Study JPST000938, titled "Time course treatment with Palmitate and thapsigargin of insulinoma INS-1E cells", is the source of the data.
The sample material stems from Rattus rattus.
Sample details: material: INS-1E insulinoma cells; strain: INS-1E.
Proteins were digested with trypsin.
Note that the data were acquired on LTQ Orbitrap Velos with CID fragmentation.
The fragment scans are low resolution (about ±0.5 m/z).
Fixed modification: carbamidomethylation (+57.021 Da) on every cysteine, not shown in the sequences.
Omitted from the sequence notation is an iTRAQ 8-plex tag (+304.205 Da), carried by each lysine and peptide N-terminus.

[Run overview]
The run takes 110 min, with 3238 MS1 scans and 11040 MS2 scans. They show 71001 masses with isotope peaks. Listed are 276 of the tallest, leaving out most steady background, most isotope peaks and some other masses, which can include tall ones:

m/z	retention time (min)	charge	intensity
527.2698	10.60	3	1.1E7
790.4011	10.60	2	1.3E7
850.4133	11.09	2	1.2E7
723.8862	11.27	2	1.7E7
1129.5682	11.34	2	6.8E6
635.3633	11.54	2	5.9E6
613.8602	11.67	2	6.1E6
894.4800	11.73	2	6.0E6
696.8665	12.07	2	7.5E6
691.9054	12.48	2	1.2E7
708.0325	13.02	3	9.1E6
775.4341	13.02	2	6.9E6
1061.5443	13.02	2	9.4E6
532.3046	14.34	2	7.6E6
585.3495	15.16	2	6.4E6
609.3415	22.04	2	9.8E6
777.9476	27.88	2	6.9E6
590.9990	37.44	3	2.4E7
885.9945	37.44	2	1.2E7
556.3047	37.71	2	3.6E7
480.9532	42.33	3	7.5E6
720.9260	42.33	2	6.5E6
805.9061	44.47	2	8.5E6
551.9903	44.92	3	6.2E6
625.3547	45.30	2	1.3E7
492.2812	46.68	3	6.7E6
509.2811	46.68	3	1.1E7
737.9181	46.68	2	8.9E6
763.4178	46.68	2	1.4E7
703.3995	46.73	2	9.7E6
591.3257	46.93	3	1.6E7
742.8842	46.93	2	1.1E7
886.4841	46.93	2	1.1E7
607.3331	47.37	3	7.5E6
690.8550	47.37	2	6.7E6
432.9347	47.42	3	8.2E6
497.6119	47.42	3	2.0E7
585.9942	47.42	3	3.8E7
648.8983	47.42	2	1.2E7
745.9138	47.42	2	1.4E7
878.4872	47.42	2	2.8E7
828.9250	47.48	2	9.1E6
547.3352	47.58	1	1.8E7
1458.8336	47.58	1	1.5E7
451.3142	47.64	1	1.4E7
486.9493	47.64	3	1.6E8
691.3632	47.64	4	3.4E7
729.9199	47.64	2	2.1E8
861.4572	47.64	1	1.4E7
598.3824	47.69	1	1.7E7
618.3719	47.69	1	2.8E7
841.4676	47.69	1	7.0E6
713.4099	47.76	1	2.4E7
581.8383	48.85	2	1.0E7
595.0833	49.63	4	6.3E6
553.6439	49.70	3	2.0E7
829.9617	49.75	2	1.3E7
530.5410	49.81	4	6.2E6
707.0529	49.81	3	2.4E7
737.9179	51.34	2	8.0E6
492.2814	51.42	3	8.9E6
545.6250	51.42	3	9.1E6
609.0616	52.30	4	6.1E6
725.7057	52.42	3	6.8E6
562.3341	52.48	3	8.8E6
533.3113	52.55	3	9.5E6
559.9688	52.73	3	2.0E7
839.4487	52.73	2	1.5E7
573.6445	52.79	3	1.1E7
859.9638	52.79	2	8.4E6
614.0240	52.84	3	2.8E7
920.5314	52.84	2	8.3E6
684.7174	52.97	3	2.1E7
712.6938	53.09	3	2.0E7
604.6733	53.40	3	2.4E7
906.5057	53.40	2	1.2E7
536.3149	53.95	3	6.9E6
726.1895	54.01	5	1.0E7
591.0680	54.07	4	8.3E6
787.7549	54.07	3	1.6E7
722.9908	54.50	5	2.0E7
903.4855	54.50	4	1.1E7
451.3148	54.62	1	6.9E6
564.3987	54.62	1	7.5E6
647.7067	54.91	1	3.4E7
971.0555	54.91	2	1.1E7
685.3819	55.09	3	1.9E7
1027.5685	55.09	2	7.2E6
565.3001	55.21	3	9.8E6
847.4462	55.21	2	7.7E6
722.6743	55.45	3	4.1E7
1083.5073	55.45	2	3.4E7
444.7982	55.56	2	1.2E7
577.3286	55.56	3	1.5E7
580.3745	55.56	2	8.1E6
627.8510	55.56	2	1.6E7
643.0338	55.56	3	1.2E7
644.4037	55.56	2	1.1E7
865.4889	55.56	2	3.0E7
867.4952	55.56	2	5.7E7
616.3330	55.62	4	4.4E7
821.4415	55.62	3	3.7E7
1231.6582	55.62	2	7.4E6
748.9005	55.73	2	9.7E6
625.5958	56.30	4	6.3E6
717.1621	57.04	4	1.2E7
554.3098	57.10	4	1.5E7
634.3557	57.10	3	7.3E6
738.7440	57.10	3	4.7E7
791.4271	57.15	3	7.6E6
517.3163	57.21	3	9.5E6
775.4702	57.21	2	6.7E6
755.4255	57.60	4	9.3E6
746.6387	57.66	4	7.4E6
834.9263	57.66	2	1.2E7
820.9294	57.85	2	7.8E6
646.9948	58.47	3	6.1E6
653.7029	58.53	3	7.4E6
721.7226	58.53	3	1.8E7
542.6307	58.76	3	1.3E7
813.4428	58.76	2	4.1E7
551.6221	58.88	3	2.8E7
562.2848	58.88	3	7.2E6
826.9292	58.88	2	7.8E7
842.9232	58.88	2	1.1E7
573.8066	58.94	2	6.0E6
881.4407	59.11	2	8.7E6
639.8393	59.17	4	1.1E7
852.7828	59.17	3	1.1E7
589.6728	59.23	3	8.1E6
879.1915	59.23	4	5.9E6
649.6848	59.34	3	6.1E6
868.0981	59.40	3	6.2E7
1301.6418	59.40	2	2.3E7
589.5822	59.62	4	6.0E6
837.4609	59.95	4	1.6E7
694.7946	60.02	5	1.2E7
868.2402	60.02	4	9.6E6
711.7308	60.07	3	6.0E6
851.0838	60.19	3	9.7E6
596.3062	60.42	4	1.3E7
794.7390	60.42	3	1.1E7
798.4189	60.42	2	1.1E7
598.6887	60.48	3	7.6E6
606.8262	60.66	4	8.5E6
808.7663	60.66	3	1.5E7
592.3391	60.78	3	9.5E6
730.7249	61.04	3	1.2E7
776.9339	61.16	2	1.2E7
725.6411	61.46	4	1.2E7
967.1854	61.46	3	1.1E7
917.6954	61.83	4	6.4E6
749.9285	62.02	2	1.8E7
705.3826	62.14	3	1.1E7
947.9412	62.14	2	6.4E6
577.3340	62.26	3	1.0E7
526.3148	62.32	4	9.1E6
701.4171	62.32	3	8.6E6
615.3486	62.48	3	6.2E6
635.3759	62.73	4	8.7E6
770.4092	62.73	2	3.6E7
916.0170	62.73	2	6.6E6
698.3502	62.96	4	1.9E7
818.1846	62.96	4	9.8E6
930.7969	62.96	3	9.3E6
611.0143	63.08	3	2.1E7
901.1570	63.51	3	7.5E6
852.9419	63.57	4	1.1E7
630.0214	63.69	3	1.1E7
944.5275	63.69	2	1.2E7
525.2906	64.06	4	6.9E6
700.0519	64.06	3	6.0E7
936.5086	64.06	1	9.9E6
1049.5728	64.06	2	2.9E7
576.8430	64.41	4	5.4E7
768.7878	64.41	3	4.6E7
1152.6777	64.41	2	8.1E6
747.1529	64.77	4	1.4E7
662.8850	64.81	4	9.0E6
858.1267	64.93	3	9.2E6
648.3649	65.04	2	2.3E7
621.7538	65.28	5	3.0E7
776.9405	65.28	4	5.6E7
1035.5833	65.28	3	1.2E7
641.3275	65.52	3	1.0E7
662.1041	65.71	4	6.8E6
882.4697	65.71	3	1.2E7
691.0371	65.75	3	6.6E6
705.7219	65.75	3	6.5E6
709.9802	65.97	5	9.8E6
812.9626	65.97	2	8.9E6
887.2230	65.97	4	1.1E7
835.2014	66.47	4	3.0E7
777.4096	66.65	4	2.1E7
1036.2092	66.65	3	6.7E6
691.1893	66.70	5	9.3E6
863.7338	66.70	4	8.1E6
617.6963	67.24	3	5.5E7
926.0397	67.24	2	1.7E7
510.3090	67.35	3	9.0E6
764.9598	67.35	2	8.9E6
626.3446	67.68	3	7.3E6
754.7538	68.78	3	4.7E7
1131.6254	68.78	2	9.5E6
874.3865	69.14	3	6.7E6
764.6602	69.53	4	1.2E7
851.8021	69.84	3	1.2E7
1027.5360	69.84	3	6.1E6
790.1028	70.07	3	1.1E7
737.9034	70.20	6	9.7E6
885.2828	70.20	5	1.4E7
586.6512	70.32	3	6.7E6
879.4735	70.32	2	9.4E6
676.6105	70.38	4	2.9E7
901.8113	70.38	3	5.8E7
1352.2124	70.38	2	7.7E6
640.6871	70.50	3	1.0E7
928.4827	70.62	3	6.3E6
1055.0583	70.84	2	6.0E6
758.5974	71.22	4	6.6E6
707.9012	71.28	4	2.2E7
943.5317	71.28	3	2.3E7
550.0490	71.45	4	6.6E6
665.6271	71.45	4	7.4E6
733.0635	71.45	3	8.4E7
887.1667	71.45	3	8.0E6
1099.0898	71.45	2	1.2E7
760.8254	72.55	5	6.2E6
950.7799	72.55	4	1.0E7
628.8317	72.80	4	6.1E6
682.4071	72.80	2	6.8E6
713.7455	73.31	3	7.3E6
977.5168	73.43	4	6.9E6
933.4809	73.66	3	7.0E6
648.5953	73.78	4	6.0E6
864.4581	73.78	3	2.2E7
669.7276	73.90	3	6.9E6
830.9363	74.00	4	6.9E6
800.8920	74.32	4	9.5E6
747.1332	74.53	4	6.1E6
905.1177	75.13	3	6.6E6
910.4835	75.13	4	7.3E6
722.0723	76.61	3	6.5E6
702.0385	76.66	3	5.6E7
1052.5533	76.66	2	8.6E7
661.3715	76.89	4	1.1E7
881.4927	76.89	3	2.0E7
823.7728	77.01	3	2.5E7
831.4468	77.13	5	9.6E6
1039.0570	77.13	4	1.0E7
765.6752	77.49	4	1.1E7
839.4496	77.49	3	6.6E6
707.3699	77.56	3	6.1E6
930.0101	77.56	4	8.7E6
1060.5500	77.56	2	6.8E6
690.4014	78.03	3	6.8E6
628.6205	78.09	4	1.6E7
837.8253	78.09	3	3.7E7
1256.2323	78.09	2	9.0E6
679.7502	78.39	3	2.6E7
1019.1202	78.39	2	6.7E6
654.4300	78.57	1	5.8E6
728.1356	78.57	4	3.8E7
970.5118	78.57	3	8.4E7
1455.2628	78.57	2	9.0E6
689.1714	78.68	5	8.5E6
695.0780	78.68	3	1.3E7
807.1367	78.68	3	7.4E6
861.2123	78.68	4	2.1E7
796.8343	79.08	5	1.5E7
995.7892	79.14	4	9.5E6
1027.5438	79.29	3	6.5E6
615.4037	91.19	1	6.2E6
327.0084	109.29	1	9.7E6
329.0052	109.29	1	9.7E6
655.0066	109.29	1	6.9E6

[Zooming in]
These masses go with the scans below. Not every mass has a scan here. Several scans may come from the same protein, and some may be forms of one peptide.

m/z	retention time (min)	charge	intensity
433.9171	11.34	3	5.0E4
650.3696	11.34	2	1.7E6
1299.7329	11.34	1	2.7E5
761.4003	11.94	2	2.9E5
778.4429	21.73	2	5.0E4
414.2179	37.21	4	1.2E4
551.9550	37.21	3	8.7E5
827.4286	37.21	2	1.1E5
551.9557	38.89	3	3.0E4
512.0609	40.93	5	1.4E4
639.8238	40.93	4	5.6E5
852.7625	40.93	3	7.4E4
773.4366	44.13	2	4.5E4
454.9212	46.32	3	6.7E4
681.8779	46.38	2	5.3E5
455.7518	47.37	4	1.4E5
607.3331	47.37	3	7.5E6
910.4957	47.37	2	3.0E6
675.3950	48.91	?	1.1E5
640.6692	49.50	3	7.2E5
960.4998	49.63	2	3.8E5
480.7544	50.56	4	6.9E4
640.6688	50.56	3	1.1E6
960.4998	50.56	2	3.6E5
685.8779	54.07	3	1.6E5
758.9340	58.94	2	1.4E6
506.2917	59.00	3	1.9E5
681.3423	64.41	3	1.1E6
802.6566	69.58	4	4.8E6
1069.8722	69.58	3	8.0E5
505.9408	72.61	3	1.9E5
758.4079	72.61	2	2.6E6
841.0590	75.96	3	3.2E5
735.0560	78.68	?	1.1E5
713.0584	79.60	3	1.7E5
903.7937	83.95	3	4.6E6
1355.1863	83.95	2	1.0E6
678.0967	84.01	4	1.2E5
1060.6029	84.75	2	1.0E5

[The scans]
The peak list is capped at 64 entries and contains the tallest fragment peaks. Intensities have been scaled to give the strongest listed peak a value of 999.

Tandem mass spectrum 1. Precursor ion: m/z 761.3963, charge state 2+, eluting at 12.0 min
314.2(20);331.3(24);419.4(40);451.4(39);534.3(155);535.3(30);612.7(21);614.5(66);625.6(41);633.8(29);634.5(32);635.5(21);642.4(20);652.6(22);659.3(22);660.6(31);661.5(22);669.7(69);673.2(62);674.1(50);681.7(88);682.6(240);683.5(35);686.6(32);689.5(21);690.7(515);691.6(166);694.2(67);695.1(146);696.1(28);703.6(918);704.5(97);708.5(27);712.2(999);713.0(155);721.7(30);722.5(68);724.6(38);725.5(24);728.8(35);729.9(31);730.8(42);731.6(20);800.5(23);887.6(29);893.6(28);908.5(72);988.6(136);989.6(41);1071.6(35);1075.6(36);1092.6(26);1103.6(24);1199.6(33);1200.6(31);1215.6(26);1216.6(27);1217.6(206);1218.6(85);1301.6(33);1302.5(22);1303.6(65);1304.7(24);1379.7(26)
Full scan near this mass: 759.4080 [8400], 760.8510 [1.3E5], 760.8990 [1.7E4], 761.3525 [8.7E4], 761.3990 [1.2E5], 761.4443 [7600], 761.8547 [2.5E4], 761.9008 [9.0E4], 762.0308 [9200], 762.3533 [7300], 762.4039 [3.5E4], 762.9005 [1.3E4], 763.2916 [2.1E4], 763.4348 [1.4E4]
Leading candidate: NDTSGEYK
Assignment confidence: highly likely, 90%
Assignments: 534.3 = b2; 988.6 = y6; 908.5 = b6; 722.5 = b4; 614.5 = y2; 989.6 = y6 isotope; 419.4 = b1; 451.4 = y1; 1071.6 = b7; 535.3 = b2 isotope; 887.6 = y5; 1103.6 = y7; 800.5 = y4

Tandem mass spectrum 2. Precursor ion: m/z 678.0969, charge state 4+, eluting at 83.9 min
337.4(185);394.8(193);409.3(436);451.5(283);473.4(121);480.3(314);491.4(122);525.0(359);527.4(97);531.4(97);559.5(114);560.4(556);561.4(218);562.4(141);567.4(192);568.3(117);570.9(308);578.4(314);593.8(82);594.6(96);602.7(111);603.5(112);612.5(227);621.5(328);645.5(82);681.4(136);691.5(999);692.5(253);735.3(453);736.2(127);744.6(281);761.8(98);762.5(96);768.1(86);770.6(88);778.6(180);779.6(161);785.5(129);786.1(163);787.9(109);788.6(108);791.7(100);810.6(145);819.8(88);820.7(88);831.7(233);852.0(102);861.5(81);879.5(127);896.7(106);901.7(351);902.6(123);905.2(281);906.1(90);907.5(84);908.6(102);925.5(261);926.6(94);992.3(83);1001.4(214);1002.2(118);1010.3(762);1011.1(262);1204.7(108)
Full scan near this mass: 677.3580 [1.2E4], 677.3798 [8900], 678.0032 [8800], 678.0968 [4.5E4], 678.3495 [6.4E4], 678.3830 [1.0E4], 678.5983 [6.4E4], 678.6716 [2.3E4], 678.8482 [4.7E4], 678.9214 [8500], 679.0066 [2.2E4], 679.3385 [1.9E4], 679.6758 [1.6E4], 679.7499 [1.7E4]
Leading candidate: SVSLPIFSSFVTSQDENSASFR
Assignment confidence: almost certain, 99%
Assignments: 691.5 = b4; 1010.3 = y18++; 560.4 = b3-H2O; 735.3 = b11++; 409.3 = y3; 525.0 = b7++; 901.7 = b6; 621.5 = y11++; 480.3 = y4; 578.4 = b3; 570.9 = y10++; 744.6 = y13++; 905.2 = y16++; 925.5 = y8; 692.5 = b4 isotope; 831.7 = y15++; 561.4 = b3-H2O isotope; 567.4 = y5; 681.4 = y6; 785.5 = b12++; 902.6 = b6 isotope; 491.4 = b2; 473.4 = b2-H2O; 787.9 = y14++; 788.6 = b5; 527.4 = y9++; 926.6 = y8 isotope; 907.5 = y8-H2O

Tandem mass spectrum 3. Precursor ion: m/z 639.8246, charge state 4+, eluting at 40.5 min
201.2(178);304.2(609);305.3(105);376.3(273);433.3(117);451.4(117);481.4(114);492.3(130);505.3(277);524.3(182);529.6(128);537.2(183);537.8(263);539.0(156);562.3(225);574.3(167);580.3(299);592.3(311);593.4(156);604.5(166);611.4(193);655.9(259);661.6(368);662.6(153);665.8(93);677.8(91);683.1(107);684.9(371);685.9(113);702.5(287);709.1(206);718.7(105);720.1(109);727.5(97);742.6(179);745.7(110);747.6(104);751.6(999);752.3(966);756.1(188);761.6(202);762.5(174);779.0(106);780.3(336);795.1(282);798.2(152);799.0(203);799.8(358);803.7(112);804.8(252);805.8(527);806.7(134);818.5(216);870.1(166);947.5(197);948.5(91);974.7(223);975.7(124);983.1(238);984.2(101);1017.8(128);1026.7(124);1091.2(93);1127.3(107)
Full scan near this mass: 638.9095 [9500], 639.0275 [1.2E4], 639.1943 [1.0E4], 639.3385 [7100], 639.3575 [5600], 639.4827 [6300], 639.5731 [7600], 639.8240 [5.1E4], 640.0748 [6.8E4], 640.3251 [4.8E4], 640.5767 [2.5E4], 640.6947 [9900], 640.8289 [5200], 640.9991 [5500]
Leading candidate: AESPEEVACRKEEEER
Assignment confidence: almost certain, 99%
Assignments: 304.2 = y2; 805.8 = y10++; 684.9 = y14+++; 592.3 = b3; 505.3 = b2; 376.3 = b1; 983.1 = y13++; 562.3 = y4; 818.5 = b5; 947.5 = b6; 756.1 = y9++; 574.3 = b3-H2O; 870.1 = y11++; 593.4 = b3 isotope; 1026.7 = y14++; 433.3 = y3; 1127.3 = b14++; 1091.2 = y15++; 948.5 = b6 isotope

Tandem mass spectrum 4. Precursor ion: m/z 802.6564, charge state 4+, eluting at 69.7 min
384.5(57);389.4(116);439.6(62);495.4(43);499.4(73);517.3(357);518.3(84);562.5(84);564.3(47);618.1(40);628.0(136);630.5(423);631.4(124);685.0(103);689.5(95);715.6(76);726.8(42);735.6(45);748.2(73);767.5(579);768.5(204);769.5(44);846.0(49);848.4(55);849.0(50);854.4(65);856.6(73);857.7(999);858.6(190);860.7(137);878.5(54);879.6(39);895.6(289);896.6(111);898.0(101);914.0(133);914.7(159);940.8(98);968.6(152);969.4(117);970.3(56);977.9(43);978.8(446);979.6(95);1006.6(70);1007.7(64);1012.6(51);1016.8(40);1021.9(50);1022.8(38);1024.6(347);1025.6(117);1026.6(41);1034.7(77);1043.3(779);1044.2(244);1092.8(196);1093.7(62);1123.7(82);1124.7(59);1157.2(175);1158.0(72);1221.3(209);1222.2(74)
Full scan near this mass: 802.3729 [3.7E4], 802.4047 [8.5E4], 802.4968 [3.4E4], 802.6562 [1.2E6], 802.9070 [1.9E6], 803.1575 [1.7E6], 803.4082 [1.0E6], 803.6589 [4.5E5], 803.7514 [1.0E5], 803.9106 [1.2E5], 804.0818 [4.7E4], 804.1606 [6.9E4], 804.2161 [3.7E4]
Leading candidate: STAYERLENTEDIEEVEQHIQTIR
Assignment confidence: almost certain, 99%
Assignments: 857.7 = b12++; 1043.3 = b15++; 767.5 = y6; 978.8 = b14++; 630.5 = y5; 517.3 = y4; 1024.6 = y8; 895.6 = y7; 1221.3 = b18++; 768.5 = y6 isotope; 1092.8 = b16++; 1157.2 = b17++; 628.0 = b8++; 914.0 = b13++; 631.4 = y5 isotope; 1025.6 = y8 isotope; 389.4 = y3; 896.6 = y7 isotope; 685.0 = b9++; 898.0 = b20+++; 940.8 = b21+++; 518.3 = y4 isotope; 562.5 = y9++; 1123.7 = y9; 499.4 = y4-H2O; 856.6 = b5; 748.2 = y12++; 1006.6 = y8-H2O; 1124.7 = y9 isotope; 384.5 = y6++; 878.5 = y7-NH3; 1012.6 = b6; 564.3 = b3; 735.6 = b10++; 879.6 = y7-NH3 isotope

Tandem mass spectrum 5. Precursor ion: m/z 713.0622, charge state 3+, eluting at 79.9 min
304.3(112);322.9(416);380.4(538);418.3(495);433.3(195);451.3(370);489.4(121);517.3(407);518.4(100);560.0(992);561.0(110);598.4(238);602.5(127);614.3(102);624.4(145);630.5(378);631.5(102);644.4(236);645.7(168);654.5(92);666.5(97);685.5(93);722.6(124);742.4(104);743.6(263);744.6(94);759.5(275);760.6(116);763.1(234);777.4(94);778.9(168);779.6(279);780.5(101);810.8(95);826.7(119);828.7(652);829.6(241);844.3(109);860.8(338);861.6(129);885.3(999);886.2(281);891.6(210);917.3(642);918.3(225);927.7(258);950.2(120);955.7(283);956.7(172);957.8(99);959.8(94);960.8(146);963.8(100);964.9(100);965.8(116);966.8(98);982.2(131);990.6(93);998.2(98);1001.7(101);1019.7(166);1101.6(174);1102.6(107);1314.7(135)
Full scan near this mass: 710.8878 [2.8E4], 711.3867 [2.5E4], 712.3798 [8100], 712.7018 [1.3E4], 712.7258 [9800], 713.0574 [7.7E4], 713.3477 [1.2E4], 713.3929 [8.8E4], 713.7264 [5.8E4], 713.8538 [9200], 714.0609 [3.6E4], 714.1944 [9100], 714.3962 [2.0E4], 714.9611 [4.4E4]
Leading candidate: LVILM(+15.99)EPFDDALRER
Assignment confidence: highly likely, 90%
Assignments: 560.0 = y9++; 917.3 = b13++; 380.4 = y6++; 418.3 = b1; 322.9 = y5++; 517.3 = b2; 630.5 = b3; 860.8 = y14++; 759.5 = y6; 743.6 = b4; 644.4 = y5; 1101.6 = y9-NH3; 1019.7 = b6; 624.4 = y10++; 982.2 = b14++; 602.5 = a3; 489.4 = a2; 760.6 = y6 isotope; 304.3 = y2; 1102.6 = y9-NH3 isotope; 742.4 = y6-NH3; 631.5 = b3 isotope; 1001.7 = b6-H2O; 518.4 = b2 isotope; 810.8 = y13++; 744.6 = b4 isotope

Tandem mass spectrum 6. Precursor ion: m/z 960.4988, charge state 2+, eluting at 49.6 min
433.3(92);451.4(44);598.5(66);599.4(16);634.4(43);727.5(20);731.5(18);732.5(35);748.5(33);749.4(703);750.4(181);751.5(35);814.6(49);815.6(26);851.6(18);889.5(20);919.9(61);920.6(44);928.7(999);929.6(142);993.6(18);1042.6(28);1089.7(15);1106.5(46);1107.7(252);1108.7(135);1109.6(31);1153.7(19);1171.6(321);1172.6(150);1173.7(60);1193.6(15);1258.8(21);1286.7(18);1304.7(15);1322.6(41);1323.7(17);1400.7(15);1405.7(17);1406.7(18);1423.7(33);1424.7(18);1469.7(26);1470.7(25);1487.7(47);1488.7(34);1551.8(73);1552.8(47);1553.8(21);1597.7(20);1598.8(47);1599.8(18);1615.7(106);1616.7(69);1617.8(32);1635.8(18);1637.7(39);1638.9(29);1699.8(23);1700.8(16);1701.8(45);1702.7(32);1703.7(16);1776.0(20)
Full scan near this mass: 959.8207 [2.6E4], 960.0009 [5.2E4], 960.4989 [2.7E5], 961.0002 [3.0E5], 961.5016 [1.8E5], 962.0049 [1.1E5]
Leading candidate: QSNDPM(+15.99)LSEFK
Assignment confidence: almost certain, 99%
Assignments: 749.4 = b4; 1171.6 = y7; 750.4 = b4 isotope; 1172.6 = y7 isotope; 433.3 = b1; 598.5 = y2; 814.6 = y4; 1487.7 = y10; 1106.5 = b7; 451.4 = y1; 634.4 = b3; 1322.6 = b9; 732.5 = b4-NH3; 1488.7 = y10 isotope; 815.6 = y4 isotope; 1469.7 = b10; 727.5 = y3; 1153.7 = y7-H2O; 1323.7 = b9 isotope; 599.4 = y2 isotope; 1193.6 = b8; 1304.7 = b9-H2O

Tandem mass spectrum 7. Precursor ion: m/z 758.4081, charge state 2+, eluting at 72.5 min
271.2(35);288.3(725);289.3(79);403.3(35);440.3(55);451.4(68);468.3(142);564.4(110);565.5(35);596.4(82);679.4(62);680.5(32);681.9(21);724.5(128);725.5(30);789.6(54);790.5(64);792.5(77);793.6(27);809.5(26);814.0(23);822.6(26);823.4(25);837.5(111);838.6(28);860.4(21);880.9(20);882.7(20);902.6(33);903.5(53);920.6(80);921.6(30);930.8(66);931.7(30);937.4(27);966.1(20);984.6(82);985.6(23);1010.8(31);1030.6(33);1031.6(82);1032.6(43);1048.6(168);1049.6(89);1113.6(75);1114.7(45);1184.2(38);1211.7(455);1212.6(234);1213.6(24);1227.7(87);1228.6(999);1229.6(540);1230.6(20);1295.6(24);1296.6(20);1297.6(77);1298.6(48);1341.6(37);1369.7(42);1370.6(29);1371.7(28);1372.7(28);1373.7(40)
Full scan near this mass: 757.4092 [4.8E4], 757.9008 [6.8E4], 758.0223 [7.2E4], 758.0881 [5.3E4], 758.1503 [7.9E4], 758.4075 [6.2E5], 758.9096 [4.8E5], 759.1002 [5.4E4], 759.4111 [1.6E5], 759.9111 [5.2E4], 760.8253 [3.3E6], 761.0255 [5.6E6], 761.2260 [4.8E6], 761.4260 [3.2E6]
Leading candidate: YQQLFEDIR
Assignment confidence: almost certain, 99%
Assignments: 1228.6 = b7; 288.3 = y2; 1229.6 = b7 isotope; 1211.7 = b7-NH3; 1212.6 = b7-NH3 isotope; 1048.6 = y8; 468.3 = b1; 724.5 = b3; 837.5 = b4; 1049.6 = y8 isotope; 984.6 = b5; 1031.6 = y8-NH3; 596.4 = b2; 920.6 = y7; 792.5 = y6; 1113.6 = b6; 679.4 = y5; 440.3 = a1; 903.5 = y7-NH3; 1114.7 = b6 isotope; 1032.6 = y8-NH3 isotope; 1341.6 = b8; 271.2 = y2-NH3; 403.3 = y3; 1030.6 = y8-H2O; 680.5 = y5 isotope; 921.6 = y7 isotope; 725.5 = b3 isotope; 838.6 = b4 isotope; 793.6 = y6 isotope; 809.5 = a4; 985.6 = b5 isotope

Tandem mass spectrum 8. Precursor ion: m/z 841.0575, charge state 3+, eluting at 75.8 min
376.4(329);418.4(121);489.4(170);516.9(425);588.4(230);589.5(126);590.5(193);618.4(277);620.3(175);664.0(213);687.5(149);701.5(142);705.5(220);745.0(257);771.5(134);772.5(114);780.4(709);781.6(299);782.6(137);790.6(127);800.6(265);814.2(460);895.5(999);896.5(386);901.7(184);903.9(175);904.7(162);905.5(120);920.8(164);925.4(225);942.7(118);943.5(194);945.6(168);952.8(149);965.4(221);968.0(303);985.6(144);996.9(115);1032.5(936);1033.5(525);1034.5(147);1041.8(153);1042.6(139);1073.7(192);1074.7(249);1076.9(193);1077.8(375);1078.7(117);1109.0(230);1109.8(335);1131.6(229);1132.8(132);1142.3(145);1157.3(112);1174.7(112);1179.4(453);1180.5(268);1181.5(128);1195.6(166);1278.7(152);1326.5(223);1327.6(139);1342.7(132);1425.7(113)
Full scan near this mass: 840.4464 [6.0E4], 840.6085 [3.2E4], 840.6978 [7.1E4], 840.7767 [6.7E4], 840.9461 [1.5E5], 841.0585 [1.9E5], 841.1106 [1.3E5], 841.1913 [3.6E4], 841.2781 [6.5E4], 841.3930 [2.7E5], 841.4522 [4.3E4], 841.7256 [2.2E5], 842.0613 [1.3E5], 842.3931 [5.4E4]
Leading candidate: ALESLM(+15.99)TEFFHDCTTNER
Assignment confidence: almost certain, 99%
Assignments: 895.5 = y7; 1032.5 = y8; 780.4 = y6; 1033.5 = y8 isotope; 814.2 = b11++; 1179.4 = y9; 516.9 = y8++; 896.5 = y7 isotope; 1109.8 = b16++; 376.4 = b1; 781.6 = y6 isotope; 618.4 = b3; 1180.5 = y9 isotope; 800.6 = b5-H2O; 1326.5 = y10; 965.4 = b6; 705.5 = b4; 664.0 = y10++; 590.5 = y9++ or a3; 1073.7 = y17++; 620.3 = y5; 489.4 = b2; 1195.6 = b8; 952.8 = y15++; 687.5 = b4-H2O; 1327.6 = y10 isotope; 1342.7 = b9; 790.6 = a5; 418.4 = y3; 942.7 = b13-H2O++

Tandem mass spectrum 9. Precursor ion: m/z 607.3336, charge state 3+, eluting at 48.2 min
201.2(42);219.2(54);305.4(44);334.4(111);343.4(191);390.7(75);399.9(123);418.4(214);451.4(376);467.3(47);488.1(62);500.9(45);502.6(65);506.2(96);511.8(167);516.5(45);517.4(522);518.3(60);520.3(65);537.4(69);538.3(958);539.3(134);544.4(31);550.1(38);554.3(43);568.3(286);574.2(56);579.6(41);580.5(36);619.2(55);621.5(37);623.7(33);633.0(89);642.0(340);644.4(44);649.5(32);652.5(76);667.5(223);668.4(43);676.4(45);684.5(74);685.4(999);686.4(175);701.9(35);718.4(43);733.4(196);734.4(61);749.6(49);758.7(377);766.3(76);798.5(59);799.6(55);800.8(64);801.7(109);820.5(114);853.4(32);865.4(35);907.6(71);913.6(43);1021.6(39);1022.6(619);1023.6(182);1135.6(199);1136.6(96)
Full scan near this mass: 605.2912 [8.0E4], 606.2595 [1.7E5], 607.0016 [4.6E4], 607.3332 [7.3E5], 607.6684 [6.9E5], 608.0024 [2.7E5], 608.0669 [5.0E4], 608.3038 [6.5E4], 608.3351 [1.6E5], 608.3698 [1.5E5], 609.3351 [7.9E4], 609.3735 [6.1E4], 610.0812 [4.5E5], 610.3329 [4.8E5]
Leading candidate: LVSESSDIM(+15.99)SK
Assignment confidence: almost certain, 99%
Assignments: 685.4 = y3; 538.3 = y2; 1022.6 = b7; 517.4 = b2; 451.4 = y1; 642.0 = b9++; 568.3 = b8++; 667.5 = y3-H2O; 418.4 = b1; 1135.6 = b8; 733.4 = b4; 343.4 = y3++; 1023.6 = b7 isotope; 686.4 = y3 isotope; 511.8 = b7++; 539.3 = y2 isotope; 399.9 = y4++; 820.5 = b5; 1136.6 = b8 isotope; 633.0 = b9-H2O++; 652.5 = y9++; 907.6 = b6; 520.3 = y2-H2O; 734.4 = b4 isotope; 518.3 = b2 isotope; 798.5 = y4; 500.9 = y6++; 676.4 = b10-H2O++; 913.6 = y5; 701.9 = y10++; 544.4 = y7++

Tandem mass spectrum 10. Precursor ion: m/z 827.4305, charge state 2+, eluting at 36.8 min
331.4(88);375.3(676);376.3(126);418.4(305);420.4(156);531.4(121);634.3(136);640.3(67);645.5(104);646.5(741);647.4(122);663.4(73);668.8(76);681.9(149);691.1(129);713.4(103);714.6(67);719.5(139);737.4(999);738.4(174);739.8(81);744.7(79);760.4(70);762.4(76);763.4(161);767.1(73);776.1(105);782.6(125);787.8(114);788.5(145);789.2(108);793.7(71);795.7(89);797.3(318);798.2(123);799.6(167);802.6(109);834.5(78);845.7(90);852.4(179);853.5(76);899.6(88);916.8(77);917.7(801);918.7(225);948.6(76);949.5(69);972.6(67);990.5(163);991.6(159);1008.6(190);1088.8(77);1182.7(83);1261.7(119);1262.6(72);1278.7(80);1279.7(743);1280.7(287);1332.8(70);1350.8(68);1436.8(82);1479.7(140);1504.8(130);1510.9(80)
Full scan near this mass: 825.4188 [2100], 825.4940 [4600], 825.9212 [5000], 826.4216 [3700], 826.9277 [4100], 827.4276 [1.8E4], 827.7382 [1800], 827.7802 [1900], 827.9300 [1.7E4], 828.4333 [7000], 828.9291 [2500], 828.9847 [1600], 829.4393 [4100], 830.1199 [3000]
Leading candidate: LLDRDSCDTVR
Assignment confidence: almost certain, 99%
Assignments: 737.4 = y6; 917.7 = b5; 1279.7 = b8; 646.5 = b3; 375.3 = y3; 418.4 = b1; 1280.7 = b8 isotope; 918.7 = b5 isotope; 1008.6 = y8; 852.4 = y7; 738.4 = y6 isotope; 990.5 = y8-H2O; 1479.7 = b10; 719.5 = y6-H2O; 691.1 = b9++; 376.3 = y3 isotope; 647.4 = b3 isotope; 531.4 = b2; 1261.7 = b8-H2O; 802.6 = b4; 899.6 = b5-H2O; 834.5 = y7-H2O; 853.5 = y7 isotope

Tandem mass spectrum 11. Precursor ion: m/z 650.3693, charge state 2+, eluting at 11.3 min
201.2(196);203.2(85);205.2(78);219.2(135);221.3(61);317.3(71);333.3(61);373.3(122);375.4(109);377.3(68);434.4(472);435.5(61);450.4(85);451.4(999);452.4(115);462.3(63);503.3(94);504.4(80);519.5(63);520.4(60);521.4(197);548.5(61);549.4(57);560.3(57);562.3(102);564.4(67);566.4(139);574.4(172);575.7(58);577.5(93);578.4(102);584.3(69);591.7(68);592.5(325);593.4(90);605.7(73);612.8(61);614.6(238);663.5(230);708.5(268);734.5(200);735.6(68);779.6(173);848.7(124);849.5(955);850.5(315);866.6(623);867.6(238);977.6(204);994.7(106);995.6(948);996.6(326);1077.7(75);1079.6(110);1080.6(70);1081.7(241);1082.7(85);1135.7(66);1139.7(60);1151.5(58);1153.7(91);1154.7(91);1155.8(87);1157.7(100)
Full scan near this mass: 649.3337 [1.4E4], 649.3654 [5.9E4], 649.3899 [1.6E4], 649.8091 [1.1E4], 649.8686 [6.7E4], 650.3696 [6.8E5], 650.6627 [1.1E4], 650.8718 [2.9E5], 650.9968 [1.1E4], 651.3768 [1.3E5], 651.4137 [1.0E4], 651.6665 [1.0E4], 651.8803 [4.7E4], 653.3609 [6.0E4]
Leading candidate: ESAAADK
Assignment confidence: almost certain, 99%
Assignments: 451.4 = y1; 849.5 = b6; 866.6 = y6; 434.4 = b1; 592.5 = b3; 850.5 = b6 isotope; 708.5 = y4; 867.6 = y6 isotope; 663.5 = b4; 734.5 = b5; 521.4 = b2; 779.6 = y5; 574.4 = b3-H2O; 566.4 = y2; 452.4 = y1 isotope; 503.3 = b2-H2O; 593.4 = b3 isotope; 735.6 = b5 isotope; 564.4 = a3; 435.5 = b1 isotope; 548.5 = y2-H2O

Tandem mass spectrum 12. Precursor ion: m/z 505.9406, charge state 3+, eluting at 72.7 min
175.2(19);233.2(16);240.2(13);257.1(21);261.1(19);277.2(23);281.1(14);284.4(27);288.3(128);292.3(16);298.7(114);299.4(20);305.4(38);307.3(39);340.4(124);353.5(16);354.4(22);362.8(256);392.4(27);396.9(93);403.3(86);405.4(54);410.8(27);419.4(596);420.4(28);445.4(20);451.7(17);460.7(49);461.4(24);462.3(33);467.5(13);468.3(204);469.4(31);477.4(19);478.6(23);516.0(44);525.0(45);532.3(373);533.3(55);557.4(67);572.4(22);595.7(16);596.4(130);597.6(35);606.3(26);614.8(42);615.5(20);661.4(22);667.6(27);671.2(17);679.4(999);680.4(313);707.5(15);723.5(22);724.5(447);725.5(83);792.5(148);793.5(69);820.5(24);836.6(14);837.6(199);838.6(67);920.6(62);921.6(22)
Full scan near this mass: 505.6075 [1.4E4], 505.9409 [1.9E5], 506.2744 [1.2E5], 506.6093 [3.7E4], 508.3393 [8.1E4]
The same neutral mass as scan 7, at another charge and at about the same time. Shared peaks include that scan's b2, b3, b4, y2, y3, y5, y6 and y7.
Leading candidate: YQQLFEDIR
Assignment confidence: almost certain, 99%
Assignments: 679.4 = y5; 419.4 = b4++; 724.5 = b3; 532.3 = y4; 680.4 = y5 isotope; 362.8 = b3++; 468.3 = b1; 837.6 = b4; 792.5 = y6; 596.4 = b2; 288.3 = y2; 340.4 = y5++; 298.7 = b2++; 396.9 = y6++; 403.3 = y3; 725.5 = b3 isotope; 793.5 = y6 isotope; 557.4 = b6++; 838.6 = b4 isotope; 920.6 = y7; 533.3 = y4 isotope; 460.7 = y7++; 525.0 = y8++; 614.8 = b7++; 597.6 = b2 isotope; 469.4 = b1 isotope; 820.5 = b4-NH3; 661.4 = y5-H2O; 921.6 = y7 isotope

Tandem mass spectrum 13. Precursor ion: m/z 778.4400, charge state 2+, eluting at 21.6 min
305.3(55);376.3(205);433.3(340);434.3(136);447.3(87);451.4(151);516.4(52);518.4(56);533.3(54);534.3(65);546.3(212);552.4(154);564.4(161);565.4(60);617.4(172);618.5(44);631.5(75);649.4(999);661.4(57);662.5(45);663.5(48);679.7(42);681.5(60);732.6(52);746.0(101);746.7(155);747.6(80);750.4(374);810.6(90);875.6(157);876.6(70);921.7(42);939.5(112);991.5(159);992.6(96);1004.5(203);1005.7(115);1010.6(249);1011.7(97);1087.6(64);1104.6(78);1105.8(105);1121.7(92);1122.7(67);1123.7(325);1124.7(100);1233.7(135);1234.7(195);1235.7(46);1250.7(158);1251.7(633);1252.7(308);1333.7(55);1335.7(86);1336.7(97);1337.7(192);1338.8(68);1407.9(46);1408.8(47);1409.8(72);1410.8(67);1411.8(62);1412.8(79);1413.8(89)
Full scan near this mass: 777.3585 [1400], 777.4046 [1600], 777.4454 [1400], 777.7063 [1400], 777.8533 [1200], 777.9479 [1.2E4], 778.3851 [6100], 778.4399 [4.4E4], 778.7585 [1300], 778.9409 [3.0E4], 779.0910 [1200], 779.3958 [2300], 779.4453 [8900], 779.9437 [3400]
Leading candidate: QLAEEETK
Assignment confidence: almost certain, 99%
Assignments: 433.3 = b1; 1123.7 = y7; 1010.6 = y6; 546.3 = b2; 1004.5 = b6; 617.4 = b3; 875.6 = b5; 552.4 = y2; 451.4 = y1; 1005.7 = b6 isotope; 939.5 = y5; 1105.8 = b7; 1124.7 = y7 isotope; 1011.7 = y6 isotope; 810.6 = y4; 876.6 = b5 isotope; 534.3 = y2-H2O; 1087.6 = b7-H2O; 681.5 = y3; 518.4 = a2; 663.5 = y3-H2O; 618.5 = b3 isotope; 921.7 = y5-H2O

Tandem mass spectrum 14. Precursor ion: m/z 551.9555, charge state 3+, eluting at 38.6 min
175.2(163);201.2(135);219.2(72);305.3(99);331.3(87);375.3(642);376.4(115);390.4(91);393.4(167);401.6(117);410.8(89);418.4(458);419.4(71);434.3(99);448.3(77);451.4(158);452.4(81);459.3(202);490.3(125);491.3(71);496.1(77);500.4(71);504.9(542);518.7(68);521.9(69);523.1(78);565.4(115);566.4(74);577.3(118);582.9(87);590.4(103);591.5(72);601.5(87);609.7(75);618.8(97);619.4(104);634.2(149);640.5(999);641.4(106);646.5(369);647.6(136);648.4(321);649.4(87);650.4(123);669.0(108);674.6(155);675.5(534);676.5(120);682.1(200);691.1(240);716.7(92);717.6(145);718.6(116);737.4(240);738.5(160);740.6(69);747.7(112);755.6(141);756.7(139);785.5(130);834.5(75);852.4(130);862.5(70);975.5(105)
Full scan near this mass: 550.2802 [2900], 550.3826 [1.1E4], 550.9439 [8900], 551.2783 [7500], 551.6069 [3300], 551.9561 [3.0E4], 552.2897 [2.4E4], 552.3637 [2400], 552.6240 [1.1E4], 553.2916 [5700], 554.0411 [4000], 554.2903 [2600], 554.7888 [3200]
The same neutral mass as scan 10, in a different charge state, but 2 min later. Recurring here: that scan's b1, b3, b9++, y3, y6 and y7.
Leading candidate: LLDRDSCDTVR
Assignment confidence: almost certain, 99%
Assignments: 640.5 = b8++; 375.3 = y3; 504.9 = y8++; 418.4 = b1; 646.5 = b3; 691.1 = b9++; 737.4 = y6; 459.3 = b5++; 682.1 = b9-H2O++; 175.2 = y1; 647.6 = b3 isotope; 852.4 = y7; 490.3 = y4; 650.4 = y5; 376.4 = y3 isotope; 618.8 = y10++; 390.4 = a1; 582.9 = b7++; 834.5 = y7-H2O; 419.4 = b1 isotope; 740.6 = b10++

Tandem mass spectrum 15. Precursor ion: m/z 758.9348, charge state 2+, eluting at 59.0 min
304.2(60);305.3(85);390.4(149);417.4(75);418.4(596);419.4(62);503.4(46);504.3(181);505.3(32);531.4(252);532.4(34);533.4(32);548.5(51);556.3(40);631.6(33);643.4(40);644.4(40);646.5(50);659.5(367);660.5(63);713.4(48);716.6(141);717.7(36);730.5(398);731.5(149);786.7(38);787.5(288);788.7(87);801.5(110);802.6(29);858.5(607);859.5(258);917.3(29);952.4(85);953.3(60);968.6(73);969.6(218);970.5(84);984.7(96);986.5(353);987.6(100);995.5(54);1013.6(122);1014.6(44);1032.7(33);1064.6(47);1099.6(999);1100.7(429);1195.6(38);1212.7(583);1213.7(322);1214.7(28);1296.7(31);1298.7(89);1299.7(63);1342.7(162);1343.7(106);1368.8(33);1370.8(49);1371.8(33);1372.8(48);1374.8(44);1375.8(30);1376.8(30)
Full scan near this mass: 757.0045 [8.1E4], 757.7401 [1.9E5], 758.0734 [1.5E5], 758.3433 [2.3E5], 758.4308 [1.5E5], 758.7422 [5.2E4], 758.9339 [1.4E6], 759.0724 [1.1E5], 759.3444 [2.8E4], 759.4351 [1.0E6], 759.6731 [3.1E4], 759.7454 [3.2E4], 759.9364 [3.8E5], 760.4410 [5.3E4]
Leading candidate: ILQGAPETLDR
Assignment confidence: almost certain, 99%
Assignments: 1099.6 = y10; 858.5 = y8; 418.4 = b1; 1100.7 = y10 isotope; 730.5 = y6; 659.5 = b3; 986.5 = y9; 787.5 = b5; 859.5 = y8 isotope; 531.4 = b2; 969.6 = y9-NH3; 504.3 = y4; 1342.7 = b10; 731.5 = y6 isotope; 390.4 = a1; 716.6 = b4; 1013.6 = b7; 801.5 = y7; 1343.7 = b10 isotope; 987.6 = y9 isotope; 788.7 = b5 isotope; 970.5 = y9-NH3 isotope; 968.6 = y9-H2O; 660.5 = b3 isotope; 419.4 = b1 isotope; 713.4 = y6-NH3; 503.4 = a2; 1014.6 = b7 isotope; 717.7 = b4 isotope; 532.4 = b2 isotope; 631.6 = a3; 505.3 = y4 isotope; 802.6 = y7 isotope

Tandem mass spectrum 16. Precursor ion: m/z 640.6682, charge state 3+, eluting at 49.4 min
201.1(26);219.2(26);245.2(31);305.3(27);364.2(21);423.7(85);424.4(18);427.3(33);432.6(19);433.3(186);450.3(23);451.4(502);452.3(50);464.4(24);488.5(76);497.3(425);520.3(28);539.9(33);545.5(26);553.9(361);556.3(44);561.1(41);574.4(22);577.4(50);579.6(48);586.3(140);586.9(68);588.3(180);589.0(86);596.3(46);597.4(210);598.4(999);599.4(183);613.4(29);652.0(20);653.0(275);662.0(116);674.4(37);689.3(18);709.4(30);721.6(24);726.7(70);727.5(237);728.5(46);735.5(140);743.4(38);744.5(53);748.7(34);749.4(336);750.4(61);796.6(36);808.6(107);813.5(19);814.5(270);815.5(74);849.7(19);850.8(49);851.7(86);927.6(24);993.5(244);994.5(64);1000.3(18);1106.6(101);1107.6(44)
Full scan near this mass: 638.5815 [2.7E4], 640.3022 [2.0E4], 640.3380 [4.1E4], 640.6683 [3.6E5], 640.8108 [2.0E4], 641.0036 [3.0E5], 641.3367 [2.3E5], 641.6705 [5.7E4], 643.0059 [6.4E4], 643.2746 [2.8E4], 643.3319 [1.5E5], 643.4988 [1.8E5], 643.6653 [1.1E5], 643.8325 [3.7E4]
The same neutral mass as scan 6, in a different charge state and at about the same time. Recurring here: scan 6's b1, b4, b7, y1, y2, y3 and y4.
Leading candidate: QSNDPM(+15.99)LSEFK
Assignment confidence: almost certain, 99%
Assignments: 598.4 = y2; 451.4 = y1; 497.3 = b6++; 553.9 = b7++; 749.4 = b4; 653.0 = b9-H2O++; 814.5 = y4; 993.5 = b6; 727.5 = y3; 597.4 = b8++; 433.3 = b1; 599.4 = y2 isotope; 588.3 = b8-H2O++; 735.5 = b10++ or y10-H2O++; 586.3 = y7++; 662.0 = b9++; 1106.6 = b7; 423.7 = b5++; 815.5 = y4 isotope; 994.5 = b6 isotope; 750.4 = b4 isotope; 744.5 = y10++; 452.3 = y1 isotope; 728.5 = y3 isotope; 1107.6 = b7 isotope; 796.6 = y4-H2O; 709.4 = y3-H2O; 520.3 = b2; 927.6 = y5; 464.4 = y5++; 364.2 = y3++

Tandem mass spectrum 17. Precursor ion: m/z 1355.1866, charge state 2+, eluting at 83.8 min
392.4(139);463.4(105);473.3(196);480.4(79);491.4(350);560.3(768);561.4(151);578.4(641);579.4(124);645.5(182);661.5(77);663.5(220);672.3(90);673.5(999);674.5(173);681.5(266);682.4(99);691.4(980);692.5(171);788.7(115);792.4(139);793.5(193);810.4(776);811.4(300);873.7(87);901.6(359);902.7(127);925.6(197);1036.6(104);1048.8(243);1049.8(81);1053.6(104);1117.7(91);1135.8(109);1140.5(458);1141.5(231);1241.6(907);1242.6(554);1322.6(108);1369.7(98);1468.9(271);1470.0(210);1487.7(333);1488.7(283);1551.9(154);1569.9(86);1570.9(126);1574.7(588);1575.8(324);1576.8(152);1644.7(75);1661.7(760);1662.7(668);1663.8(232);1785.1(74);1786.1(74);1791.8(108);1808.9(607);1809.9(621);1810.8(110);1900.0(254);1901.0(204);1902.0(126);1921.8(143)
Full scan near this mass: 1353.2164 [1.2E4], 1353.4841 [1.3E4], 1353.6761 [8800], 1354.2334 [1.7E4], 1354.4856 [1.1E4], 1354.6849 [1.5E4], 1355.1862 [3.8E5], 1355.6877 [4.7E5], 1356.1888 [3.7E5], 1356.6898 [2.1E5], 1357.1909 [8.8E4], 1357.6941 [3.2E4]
Same neutral mass as scan 2, at another charge and at about the same time. The peaks in common include that scan's b2, b3, b4, b5, b6, y4, y6 and y8.
Leading candidate: SVSLPIFSSFVTSQDENSASFR
Assignment confidence: almost certain, 99%
Assignments: 673.5 = b4-H2O; 691.4 = b4; 1241.6 = y11; 810.4 = y7; 560.3 = b3-H2O; 1661.7 = y15; 1662.7 = y15 isotope; 578.4 = b3; 1809.9 = y16 isotope; 1808.9 = y16; 1574.7 = y14; 1242.6 = y11 isotope; 1140.5 = y10; 901.6 = b6; 491.4 = b2; 1487.7 = y13; 1575.8 = y14 isotope; 811.4 = y7 isotope; 1488.7 = y13 isotope; 1468.9 = b11; 681.5 = y6; 1900.0 = b15; 1048.8 = b7; 1141.5 = y10 isotope; 663.5 = a4; 1470.0 = b11 isotope; 1901.0 = b15 isotope; 925.6 = y8; 473.3 = b2-H2O; 793.5 = y7-NH3; 674.5 = b4-H2O isotope; 692.5 = b4 isotope; 1551.9 = b12-H2O; 561.4 = b3-H2O isotope; 1921.8 = y17; 792.4 = y7-H2O; 392.4 = b1; 902.7 = b6 isotope; 579.4 = b3 isotope; 788.7 = b5; 1135.8 = b8; 1791.8 = y16-NH3; 1322.6 = y12-H2O; 463.4 = a2; 1053.6 = y9; 682.4 = y6 isotope; 1369.7 = b10; 1117.7 = b8-H2O; 873.7 = a6; 1569.9 = b12; 1049.8 = b7 isotope; 480.4 = y4; 1644.7 = y15-NH3; 1786.1 = b14 isotope; 1785.1 = b14

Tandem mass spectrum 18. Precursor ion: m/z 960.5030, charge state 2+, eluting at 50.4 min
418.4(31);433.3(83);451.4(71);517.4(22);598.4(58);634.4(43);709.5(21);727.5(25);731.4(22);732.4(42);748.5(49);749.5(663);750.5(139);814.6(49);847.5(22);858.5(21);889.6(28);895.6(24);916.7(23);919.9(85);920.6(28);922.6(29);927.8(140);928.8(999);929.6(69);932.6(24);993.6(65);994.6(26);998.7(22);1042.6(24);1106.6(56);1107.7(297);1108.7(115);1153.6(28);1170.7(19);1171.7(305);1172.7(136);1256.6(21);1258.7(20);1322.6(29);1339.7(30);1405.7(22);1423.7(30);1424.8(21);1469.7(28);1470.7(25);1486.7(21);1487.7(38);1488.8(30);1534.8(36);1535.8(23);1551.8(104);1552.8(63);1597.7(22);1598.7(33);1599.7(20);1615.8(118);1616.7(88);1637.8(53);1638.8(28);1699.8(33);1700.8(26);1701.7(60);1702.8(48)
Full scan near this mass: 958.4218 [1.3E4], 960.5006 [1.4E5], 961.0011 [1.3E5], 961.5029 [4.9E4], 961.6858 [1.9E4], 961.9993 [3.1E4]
The same precursor as scan 6. The peaks in common include scan 6's b9, b10, y1, y2, y3, y4, y7 and y10.
Leading candidate: QSNDPM(+15.99)LSEFK
Assignment confidence: almost certain, 99%
Assignments: 749.5 = b4; 1171.7 = y7; 750.5 = b4 isotope; 1172.7 = y7 isotope; 433.3 = b1; 451.4 = y1; 993.6 = b6; 598.4 = y2; 1106.6 = b7; 814.6 = y4; 634.4 = b3; 732.4 = b4-NH3; 1487.7 = y10; 1488.8 = y10 isotope; 1322.6 = b9; 1469.7 = b10; 1153.6 = y7-H2O; 994.6 = b6 isotope; 727.5 = y3; 731.4 = b4-H2O; 709.5 = y3-H2O

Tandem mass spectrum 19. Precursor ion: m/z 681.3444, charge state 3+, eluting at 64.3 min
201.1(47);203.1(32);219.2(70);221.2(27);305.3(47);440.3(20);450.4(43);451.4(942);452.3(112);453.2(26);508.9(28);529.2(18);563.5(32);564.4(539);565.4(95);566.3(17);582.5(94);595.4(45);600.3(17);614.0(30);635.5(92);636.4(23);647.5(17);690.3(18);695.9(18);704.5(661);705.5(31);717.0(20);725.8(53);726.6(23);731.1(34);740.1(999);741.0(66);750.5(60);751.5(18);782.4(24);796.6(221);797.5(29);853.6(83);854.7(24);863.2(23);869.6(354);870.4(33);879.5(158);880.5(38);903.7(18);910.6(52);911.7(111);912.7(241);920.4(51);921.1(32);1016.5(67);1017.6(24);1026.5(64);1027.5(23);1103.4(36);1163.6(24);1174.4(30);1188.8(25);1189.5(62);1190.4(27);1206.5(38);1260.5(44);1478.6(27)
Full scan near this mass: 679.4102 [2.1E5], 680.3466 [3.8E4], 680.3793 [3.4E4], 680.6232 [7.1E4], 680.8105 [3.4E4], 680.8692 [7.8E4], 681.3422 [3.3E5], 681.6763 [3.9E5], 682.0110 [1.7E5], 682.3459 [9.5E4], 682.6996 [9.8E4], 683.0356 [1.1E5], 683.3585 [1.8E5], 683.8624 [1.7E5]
Leading candidate: M(+15.99)VSSEDHGEDALK
Assignment confidence: more likely than not, 80%
Other candidates: M(+15.99)VSSEDGHEDALK, less likely, 20%
The peaks leave doubt about the order of one residue pair.
Assignments, taking the likeliest candidate: 740.1 = b11++; 451.4 = y1; 704.5 = b10++; 564.4 = y2; 796.6 = b12++; 879.5 = y5; 565.4 = y2 isotope; 582.5 = b8++; 635.5 = y3; 750.5 = y4; 880.5 = y5 isotope; 1478.6 = b11; 1163.6 = b8; 636.4 = y3 isotope; 751.5 = y4 isotope

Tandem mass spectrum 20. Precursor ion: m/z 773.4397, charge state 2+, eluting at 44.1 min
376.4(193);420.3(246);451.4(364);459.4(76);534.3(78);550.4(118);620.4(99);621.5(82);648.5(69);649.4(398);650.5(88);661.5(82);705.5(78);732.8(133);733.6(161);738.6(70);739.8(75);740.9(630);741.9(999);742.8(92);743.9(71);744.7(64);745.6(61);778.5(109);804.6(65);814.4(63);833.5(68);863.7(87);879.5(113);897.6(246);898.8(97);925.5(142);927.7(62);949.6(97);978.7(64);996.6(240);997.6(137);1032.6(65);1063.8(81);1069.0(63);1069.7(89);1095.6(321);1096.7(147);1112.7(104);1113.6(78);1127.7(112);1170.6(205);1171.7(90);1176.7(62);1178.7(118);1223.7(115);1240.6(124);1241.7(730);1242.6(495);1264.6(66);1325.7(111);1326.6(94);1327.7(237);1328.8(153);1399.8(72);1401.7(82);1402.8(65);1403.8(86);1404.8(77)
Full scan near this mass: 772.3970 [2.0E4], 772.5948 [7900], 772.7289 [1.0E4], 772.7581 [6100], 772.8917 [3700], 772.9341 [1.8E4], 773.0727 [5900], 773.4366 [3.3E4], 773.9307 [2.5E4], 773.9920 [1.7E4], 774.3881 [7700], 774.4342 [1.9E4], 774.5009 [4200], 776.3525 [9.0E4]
Leading candidate: ATGDEFAVK
Assignment confidence: almost certain, 99%
Assignments: 649.4 = b4; 451.4 = y1; 1095.6 = b8; 897.6 = y5; 996.6 = b7; 1170.6 = y8; 376.4 = b1; 1096.7 = b8 isotope; 925.5 = b6; 997.6 = b7 isotope; 550.4 = y2; 778.5 = b5; 898.8 = y5 isotope; 1171.7 = y8 isotope; 1069.7 = y7; 650.5 = b4 isotope; 621.5 = y3; 534.3 = b3; 459.4 = b2-H2O

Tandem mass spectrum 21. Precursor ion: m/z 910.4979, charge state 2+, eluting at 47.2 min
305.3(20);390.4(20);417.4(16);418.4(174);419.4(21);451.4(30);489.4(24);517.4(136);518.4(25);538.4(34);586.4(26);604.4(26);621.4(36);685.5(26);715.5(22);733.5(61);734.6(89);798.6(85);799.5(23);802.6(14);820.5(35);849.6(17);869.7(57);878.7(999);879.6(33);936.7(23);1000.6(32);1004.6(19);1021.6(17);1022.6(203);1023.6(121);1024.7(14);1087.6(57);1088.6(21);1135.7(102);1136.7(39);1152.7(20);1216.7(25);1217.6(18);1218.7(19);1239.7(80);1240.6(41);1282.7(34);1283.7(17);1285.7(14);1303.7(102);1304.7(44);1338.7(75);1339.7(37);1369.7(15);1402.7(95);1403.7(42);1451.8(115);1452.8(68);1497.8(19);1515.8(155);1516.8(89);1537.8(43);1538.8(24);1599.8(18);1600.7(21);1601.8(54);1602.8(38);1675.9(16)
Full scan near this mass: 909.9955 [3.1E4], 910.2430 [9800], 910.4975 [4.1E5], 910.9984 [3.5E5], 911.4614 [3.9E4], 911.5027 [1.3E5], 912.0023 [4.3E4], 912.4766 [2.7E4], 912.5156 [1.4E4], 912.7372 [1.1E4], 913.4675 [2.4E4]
Same neutral mass as scan 9, in a different charge state. Shared peaks include that scan's b4, b5, b7, b8, y1, y2, y3 and y4.
Leading candidate: LVSESSDIM(+15.99)SK
Assignment confidence: almost certain, 99%
Assignments: 1022.6 = b7; 418.4 = b1; 517.4 = b2; 1023.6 = b7 isotope; 1303.7 = y9; 1135.7 = b8; 1402.7 = y10; 798.6 = y4; 733.5 = b4; 1087.6 = y7; 1304.7 = y9 isotope; 1403.7 = y10 isotope; 1136.7 = b8 isotope; 820.5 = b5; 538.4 = y2; 1282.7 = b9; 1000.6 = y6; 451.4 = y1; 604.4 = b3; 685.5 = y3; 586.4 = b3-H2O; 1216.7 = y8; 518.4 = b2 isotope; 489.4 = a2; 799.5 = y4 isotope; 715.5 = b4-H2O; 1088.6 = y7 isotope; 419.4 = b1 isotope; 390.4 = a1; 1004.6 = b7-H2O; 1217.6 = y8 isotope; 1283.7 = b9 isotope; 1369.7 = b10; 1285.7 = y9-H2O; 802.6 = b5-H2O

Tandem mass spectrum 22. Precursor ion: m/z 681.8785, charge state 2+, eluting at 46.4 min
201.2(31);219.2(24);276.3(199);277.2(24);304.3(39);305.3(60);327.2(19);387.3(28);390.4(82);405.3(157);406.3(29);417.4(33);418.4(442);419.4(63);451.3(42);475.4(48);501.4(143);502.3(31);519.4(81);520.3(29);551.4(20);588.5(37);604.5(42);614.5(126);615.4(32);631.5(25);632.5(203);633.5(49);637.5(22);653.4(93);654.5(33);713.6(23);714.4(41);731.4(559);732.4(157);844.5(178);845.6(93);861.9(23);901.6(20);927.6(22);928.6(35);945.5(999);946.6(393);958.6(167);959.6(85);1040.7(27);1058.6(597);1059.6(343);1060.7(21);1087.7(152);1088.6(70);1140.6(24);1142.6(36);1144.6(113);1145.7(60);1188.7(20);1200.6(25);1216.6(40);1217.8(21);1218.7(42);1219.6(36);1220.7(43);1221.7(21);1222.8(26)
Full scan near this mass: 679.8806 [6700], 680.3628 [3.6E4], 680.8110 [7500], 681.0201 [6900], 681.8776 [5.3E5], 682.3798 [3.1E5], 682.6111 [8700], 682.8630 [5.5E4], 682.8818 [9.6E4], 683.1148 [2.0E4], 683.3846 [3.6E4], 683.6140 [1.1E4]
Leading candidate: ITLPNDETR
Assignment confidence: almost certain, 99%
Assignments: 945.5 = y8; 731.4 = y6; 418.4 = b1; 946.6 = y8 isotope; 632.5 = b3; 276.3 = y2; 844.5 = y7; 958.6 = b6; 732.4 = y6 isotope; 405.3 = y3; 1087.7 = b7; 501.4 = b2-H2O; 614.5 = b3-H2O; 845.6 = y7 isotope; 959.6 = b6 isotope; 390.4 = a1; 519.4 = b2; 1088.6 = b7 isotope; 419.4 = b1 isotope; 633.5 = b3 isotope; 604.5 = a3; 714.4 = y6-NH3; 928.6 = y8-NH3; 406.3 = y3 isotope; 387.3 = y3-H2O; 1188.7 = b8

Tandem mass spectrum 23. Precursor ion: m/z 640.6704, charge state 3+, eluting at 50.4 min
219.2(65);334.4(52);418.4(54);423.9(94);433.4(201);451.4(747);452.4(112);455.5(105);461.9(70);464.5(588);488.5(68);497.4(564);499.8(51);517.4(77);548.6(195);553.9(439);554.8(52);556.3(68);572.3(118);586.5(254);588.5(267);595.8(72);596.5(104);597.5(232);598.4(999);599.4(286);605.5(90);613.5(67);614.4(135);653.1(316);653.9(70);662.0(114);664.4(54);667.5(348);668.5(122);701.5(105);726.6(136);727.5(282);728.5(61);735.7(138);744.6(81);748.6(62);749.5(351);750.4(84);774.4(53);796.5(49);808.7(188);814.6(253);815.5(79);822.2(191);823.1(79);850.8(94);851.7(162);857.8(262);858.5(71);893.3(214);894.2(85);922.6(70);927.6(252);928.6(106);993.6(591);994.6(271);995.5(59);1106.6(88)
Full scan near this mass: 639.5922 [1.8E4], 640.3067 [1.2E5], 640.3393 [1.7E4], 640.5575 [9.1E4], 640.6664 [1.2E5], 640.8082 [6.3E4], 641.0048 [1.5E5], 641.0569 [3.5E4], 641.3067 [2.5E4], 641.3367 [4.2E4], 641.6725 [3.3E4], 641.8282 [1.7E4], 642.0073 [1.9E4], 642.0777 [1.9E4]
Same neutral mass as scan 18, at another charge and at about the same time. Recurring here: scan 18's b1, b4, b6, b7, y1, y2, y3 and y4.
Leading candidate: QSNDPM(+15.99)LSEFK
Assignment confidence: almost certain, 99%
Assignments: 598.4 = y2; 451.4 = y1; 993.6 = b6; 464.5 = y5++; 497.4 = b6++; 553.9 = b7++; 749.5 = b4; 653.1 = b9-H2O++; 599.4 = y2 isotope; 727.5 = y3; 994.6 = b6 isotope; 588.5 = b8-H2O++; 586.5 = y7++; 814.6 = y4; 927.6 = y5; 597.5 = b8++; 433.4 = b1; 735.7 = b10++ or y10-H2O++; 726.6 = b10-H2O++; 662.0 = b9++; 452.4 = y1 isotope; 928.6 = y5 isotope; 455.5 = y5-H2O++; 423.9 = b5++; 1106.6 = b7; 750.4 = b4 isotope; 744.6 = y10++; 815.5 = y4 isotope; 488.5 = b6-H2O++; 728.5 = y3 isotope; 796.5 = y4-H2O

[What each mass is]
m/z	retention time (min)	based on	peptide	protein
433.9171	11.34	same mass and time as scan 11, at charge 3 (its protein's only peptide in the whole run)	ESAAADK	Ndufs3 (rests on one peptide)
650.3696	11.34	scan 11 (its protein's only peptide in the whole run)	ESAAADK	Ndufs3 (rests on one peptide)
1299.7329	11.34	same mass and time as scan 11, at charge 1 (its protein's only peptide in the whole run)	ESAAADK	Ndufs3 (rests on one peptide)
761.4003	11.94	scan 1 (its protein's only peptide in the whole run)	NDTSGEYK	Anxa6 (rests on one peptide)
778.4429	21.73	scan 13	QLAEEETK	Huwe1
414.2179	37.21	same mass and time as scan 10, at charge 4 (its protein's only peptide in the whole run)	LLDRDSCDTVR	Hspbp1 (rests on one peptide)
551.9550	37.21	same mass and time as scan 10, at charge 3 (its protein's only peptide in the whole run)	LLDRDSCDTVR	Hspbp1 (rests on one peptide)
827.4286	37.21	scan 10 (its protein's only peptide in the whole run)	LLDRDSCDTVR	Hspbp1 (rests on one peptide)
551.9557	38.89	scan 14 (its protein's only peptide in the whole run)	LLDRDSCDTVR	Hspbp1 (rests on one peptide)
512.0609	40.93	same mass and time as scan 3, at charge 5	AESPEEVACRKEEEER	Huwe1
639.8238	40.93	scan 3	AESPEEVACRKEEEER	Huwe1
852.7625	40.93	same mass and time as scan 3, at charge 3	AESPEEVACRKEEEER	Huwe1
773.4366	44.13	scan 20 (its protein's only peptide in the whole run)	ATGDEFAVK	Phkg2 (rests on one peptide)
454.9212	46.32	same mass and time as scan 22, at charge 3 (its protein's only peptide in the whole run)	ITLPNDETR	Ube4b (rests on one peptide)
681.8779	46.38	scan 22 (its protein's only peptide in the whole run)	ITLPNDETR	Ube4b (rests on one peptide)
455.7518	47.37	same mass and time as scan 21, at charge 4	LVSESSDIM(+15.99)SK	Krt8 (or a close relative)
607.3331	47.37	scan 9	LVSESSDIM(+15.99)SK	Krt8 (or a close relative)
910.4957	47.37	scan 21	LVSESSDIM(+15.99)SK	Krt8 (or a close relative)
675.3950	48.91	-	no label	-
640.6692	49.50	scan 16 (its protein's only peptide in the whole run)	QSNDPM(+15.99)LSEFK	Arhgef1 (rests on one peptide)
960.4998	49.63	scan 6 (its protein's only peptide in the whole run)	QSNDPM(+15.99)LSEFK	Arhgef1 (rests on one peptide)
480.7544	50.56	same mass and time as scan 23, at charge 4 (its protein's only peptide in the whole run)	QSNDPM(+15.99)LSEFK	Arhgef1 (rests on one peptide)
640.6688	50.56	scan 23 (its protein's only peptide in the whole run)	QSNDPM(+15.99)LSEFK	Arhgef1 (rests on one peptide)
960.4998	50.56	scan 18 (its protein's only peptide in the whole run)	QSNDPM(+15.99)LSEFK	Arhgef1 (rests on one peptide)
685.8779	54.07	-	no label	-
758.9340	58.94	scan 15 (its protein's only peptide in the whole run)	ILQGAPETLDR	Prune1 (rests on one peptide)
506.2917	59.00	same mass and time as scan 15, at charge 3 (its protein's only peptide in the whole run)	ILQGAPETLDR	Prune1 (rests on one peptide)
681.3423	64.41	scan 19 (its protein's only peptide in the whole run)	M(+15.99)VSSEDHGEDALK (uncertain)	Dzank1, if the peptide is right (rests on one peptide)
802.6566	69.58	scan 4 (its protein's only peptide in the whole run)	STAYERLENTEDIEEVEQHIQTIR	Lmbrd1 (rests on one peptide)
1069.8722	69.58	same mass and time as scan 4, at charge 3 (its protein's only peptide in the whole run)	STAYERLENTEDIEEVEQHIQTIR	Lmbrd1 (rests on one peptide)
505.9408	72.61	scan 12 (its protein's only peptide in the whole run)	YQQLFEDIR	Mcm4 (rests on one peptide)
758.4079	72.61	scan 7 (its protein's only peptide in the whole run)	YQQLFEDIR	Mcm4 (rests on one peptide)
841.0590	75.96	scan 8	ALESLM(+15.99)TEFFHDCTTNER	Xpo6
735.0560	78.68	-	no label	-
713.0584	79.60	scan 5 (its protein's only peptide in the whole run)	LVILM(+15.99)EPFDDALRER	Acsl6 (rests on one peptide)
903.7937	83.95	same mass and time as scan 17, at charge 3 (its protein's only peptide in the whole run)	SVSLPIFSSFVTSQDENSASFR	RCG49771 (A6K4H7) (rests on one peptide)
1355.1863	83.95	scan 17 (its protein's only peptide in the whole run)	SVSLPIFSSFVTSQDENSASFR	RCG49771 (A6K4H7) (rests on one peptide)
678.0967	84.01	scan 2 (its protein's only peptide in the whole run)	SVSLPIFSSFVTSQDENSASFR	RCG49771 (A6K4H7) (rests on one peptide)
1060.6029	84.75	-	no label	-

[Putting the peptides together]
- Scans 3 and 13: 2 peptides of E3 ubiquitin-protein ligase HUWE1 (Huwe1, P51593, Rattus norvegicus). These scans cover residues 1469-1484 and 2773-2780 of its 4454 residues.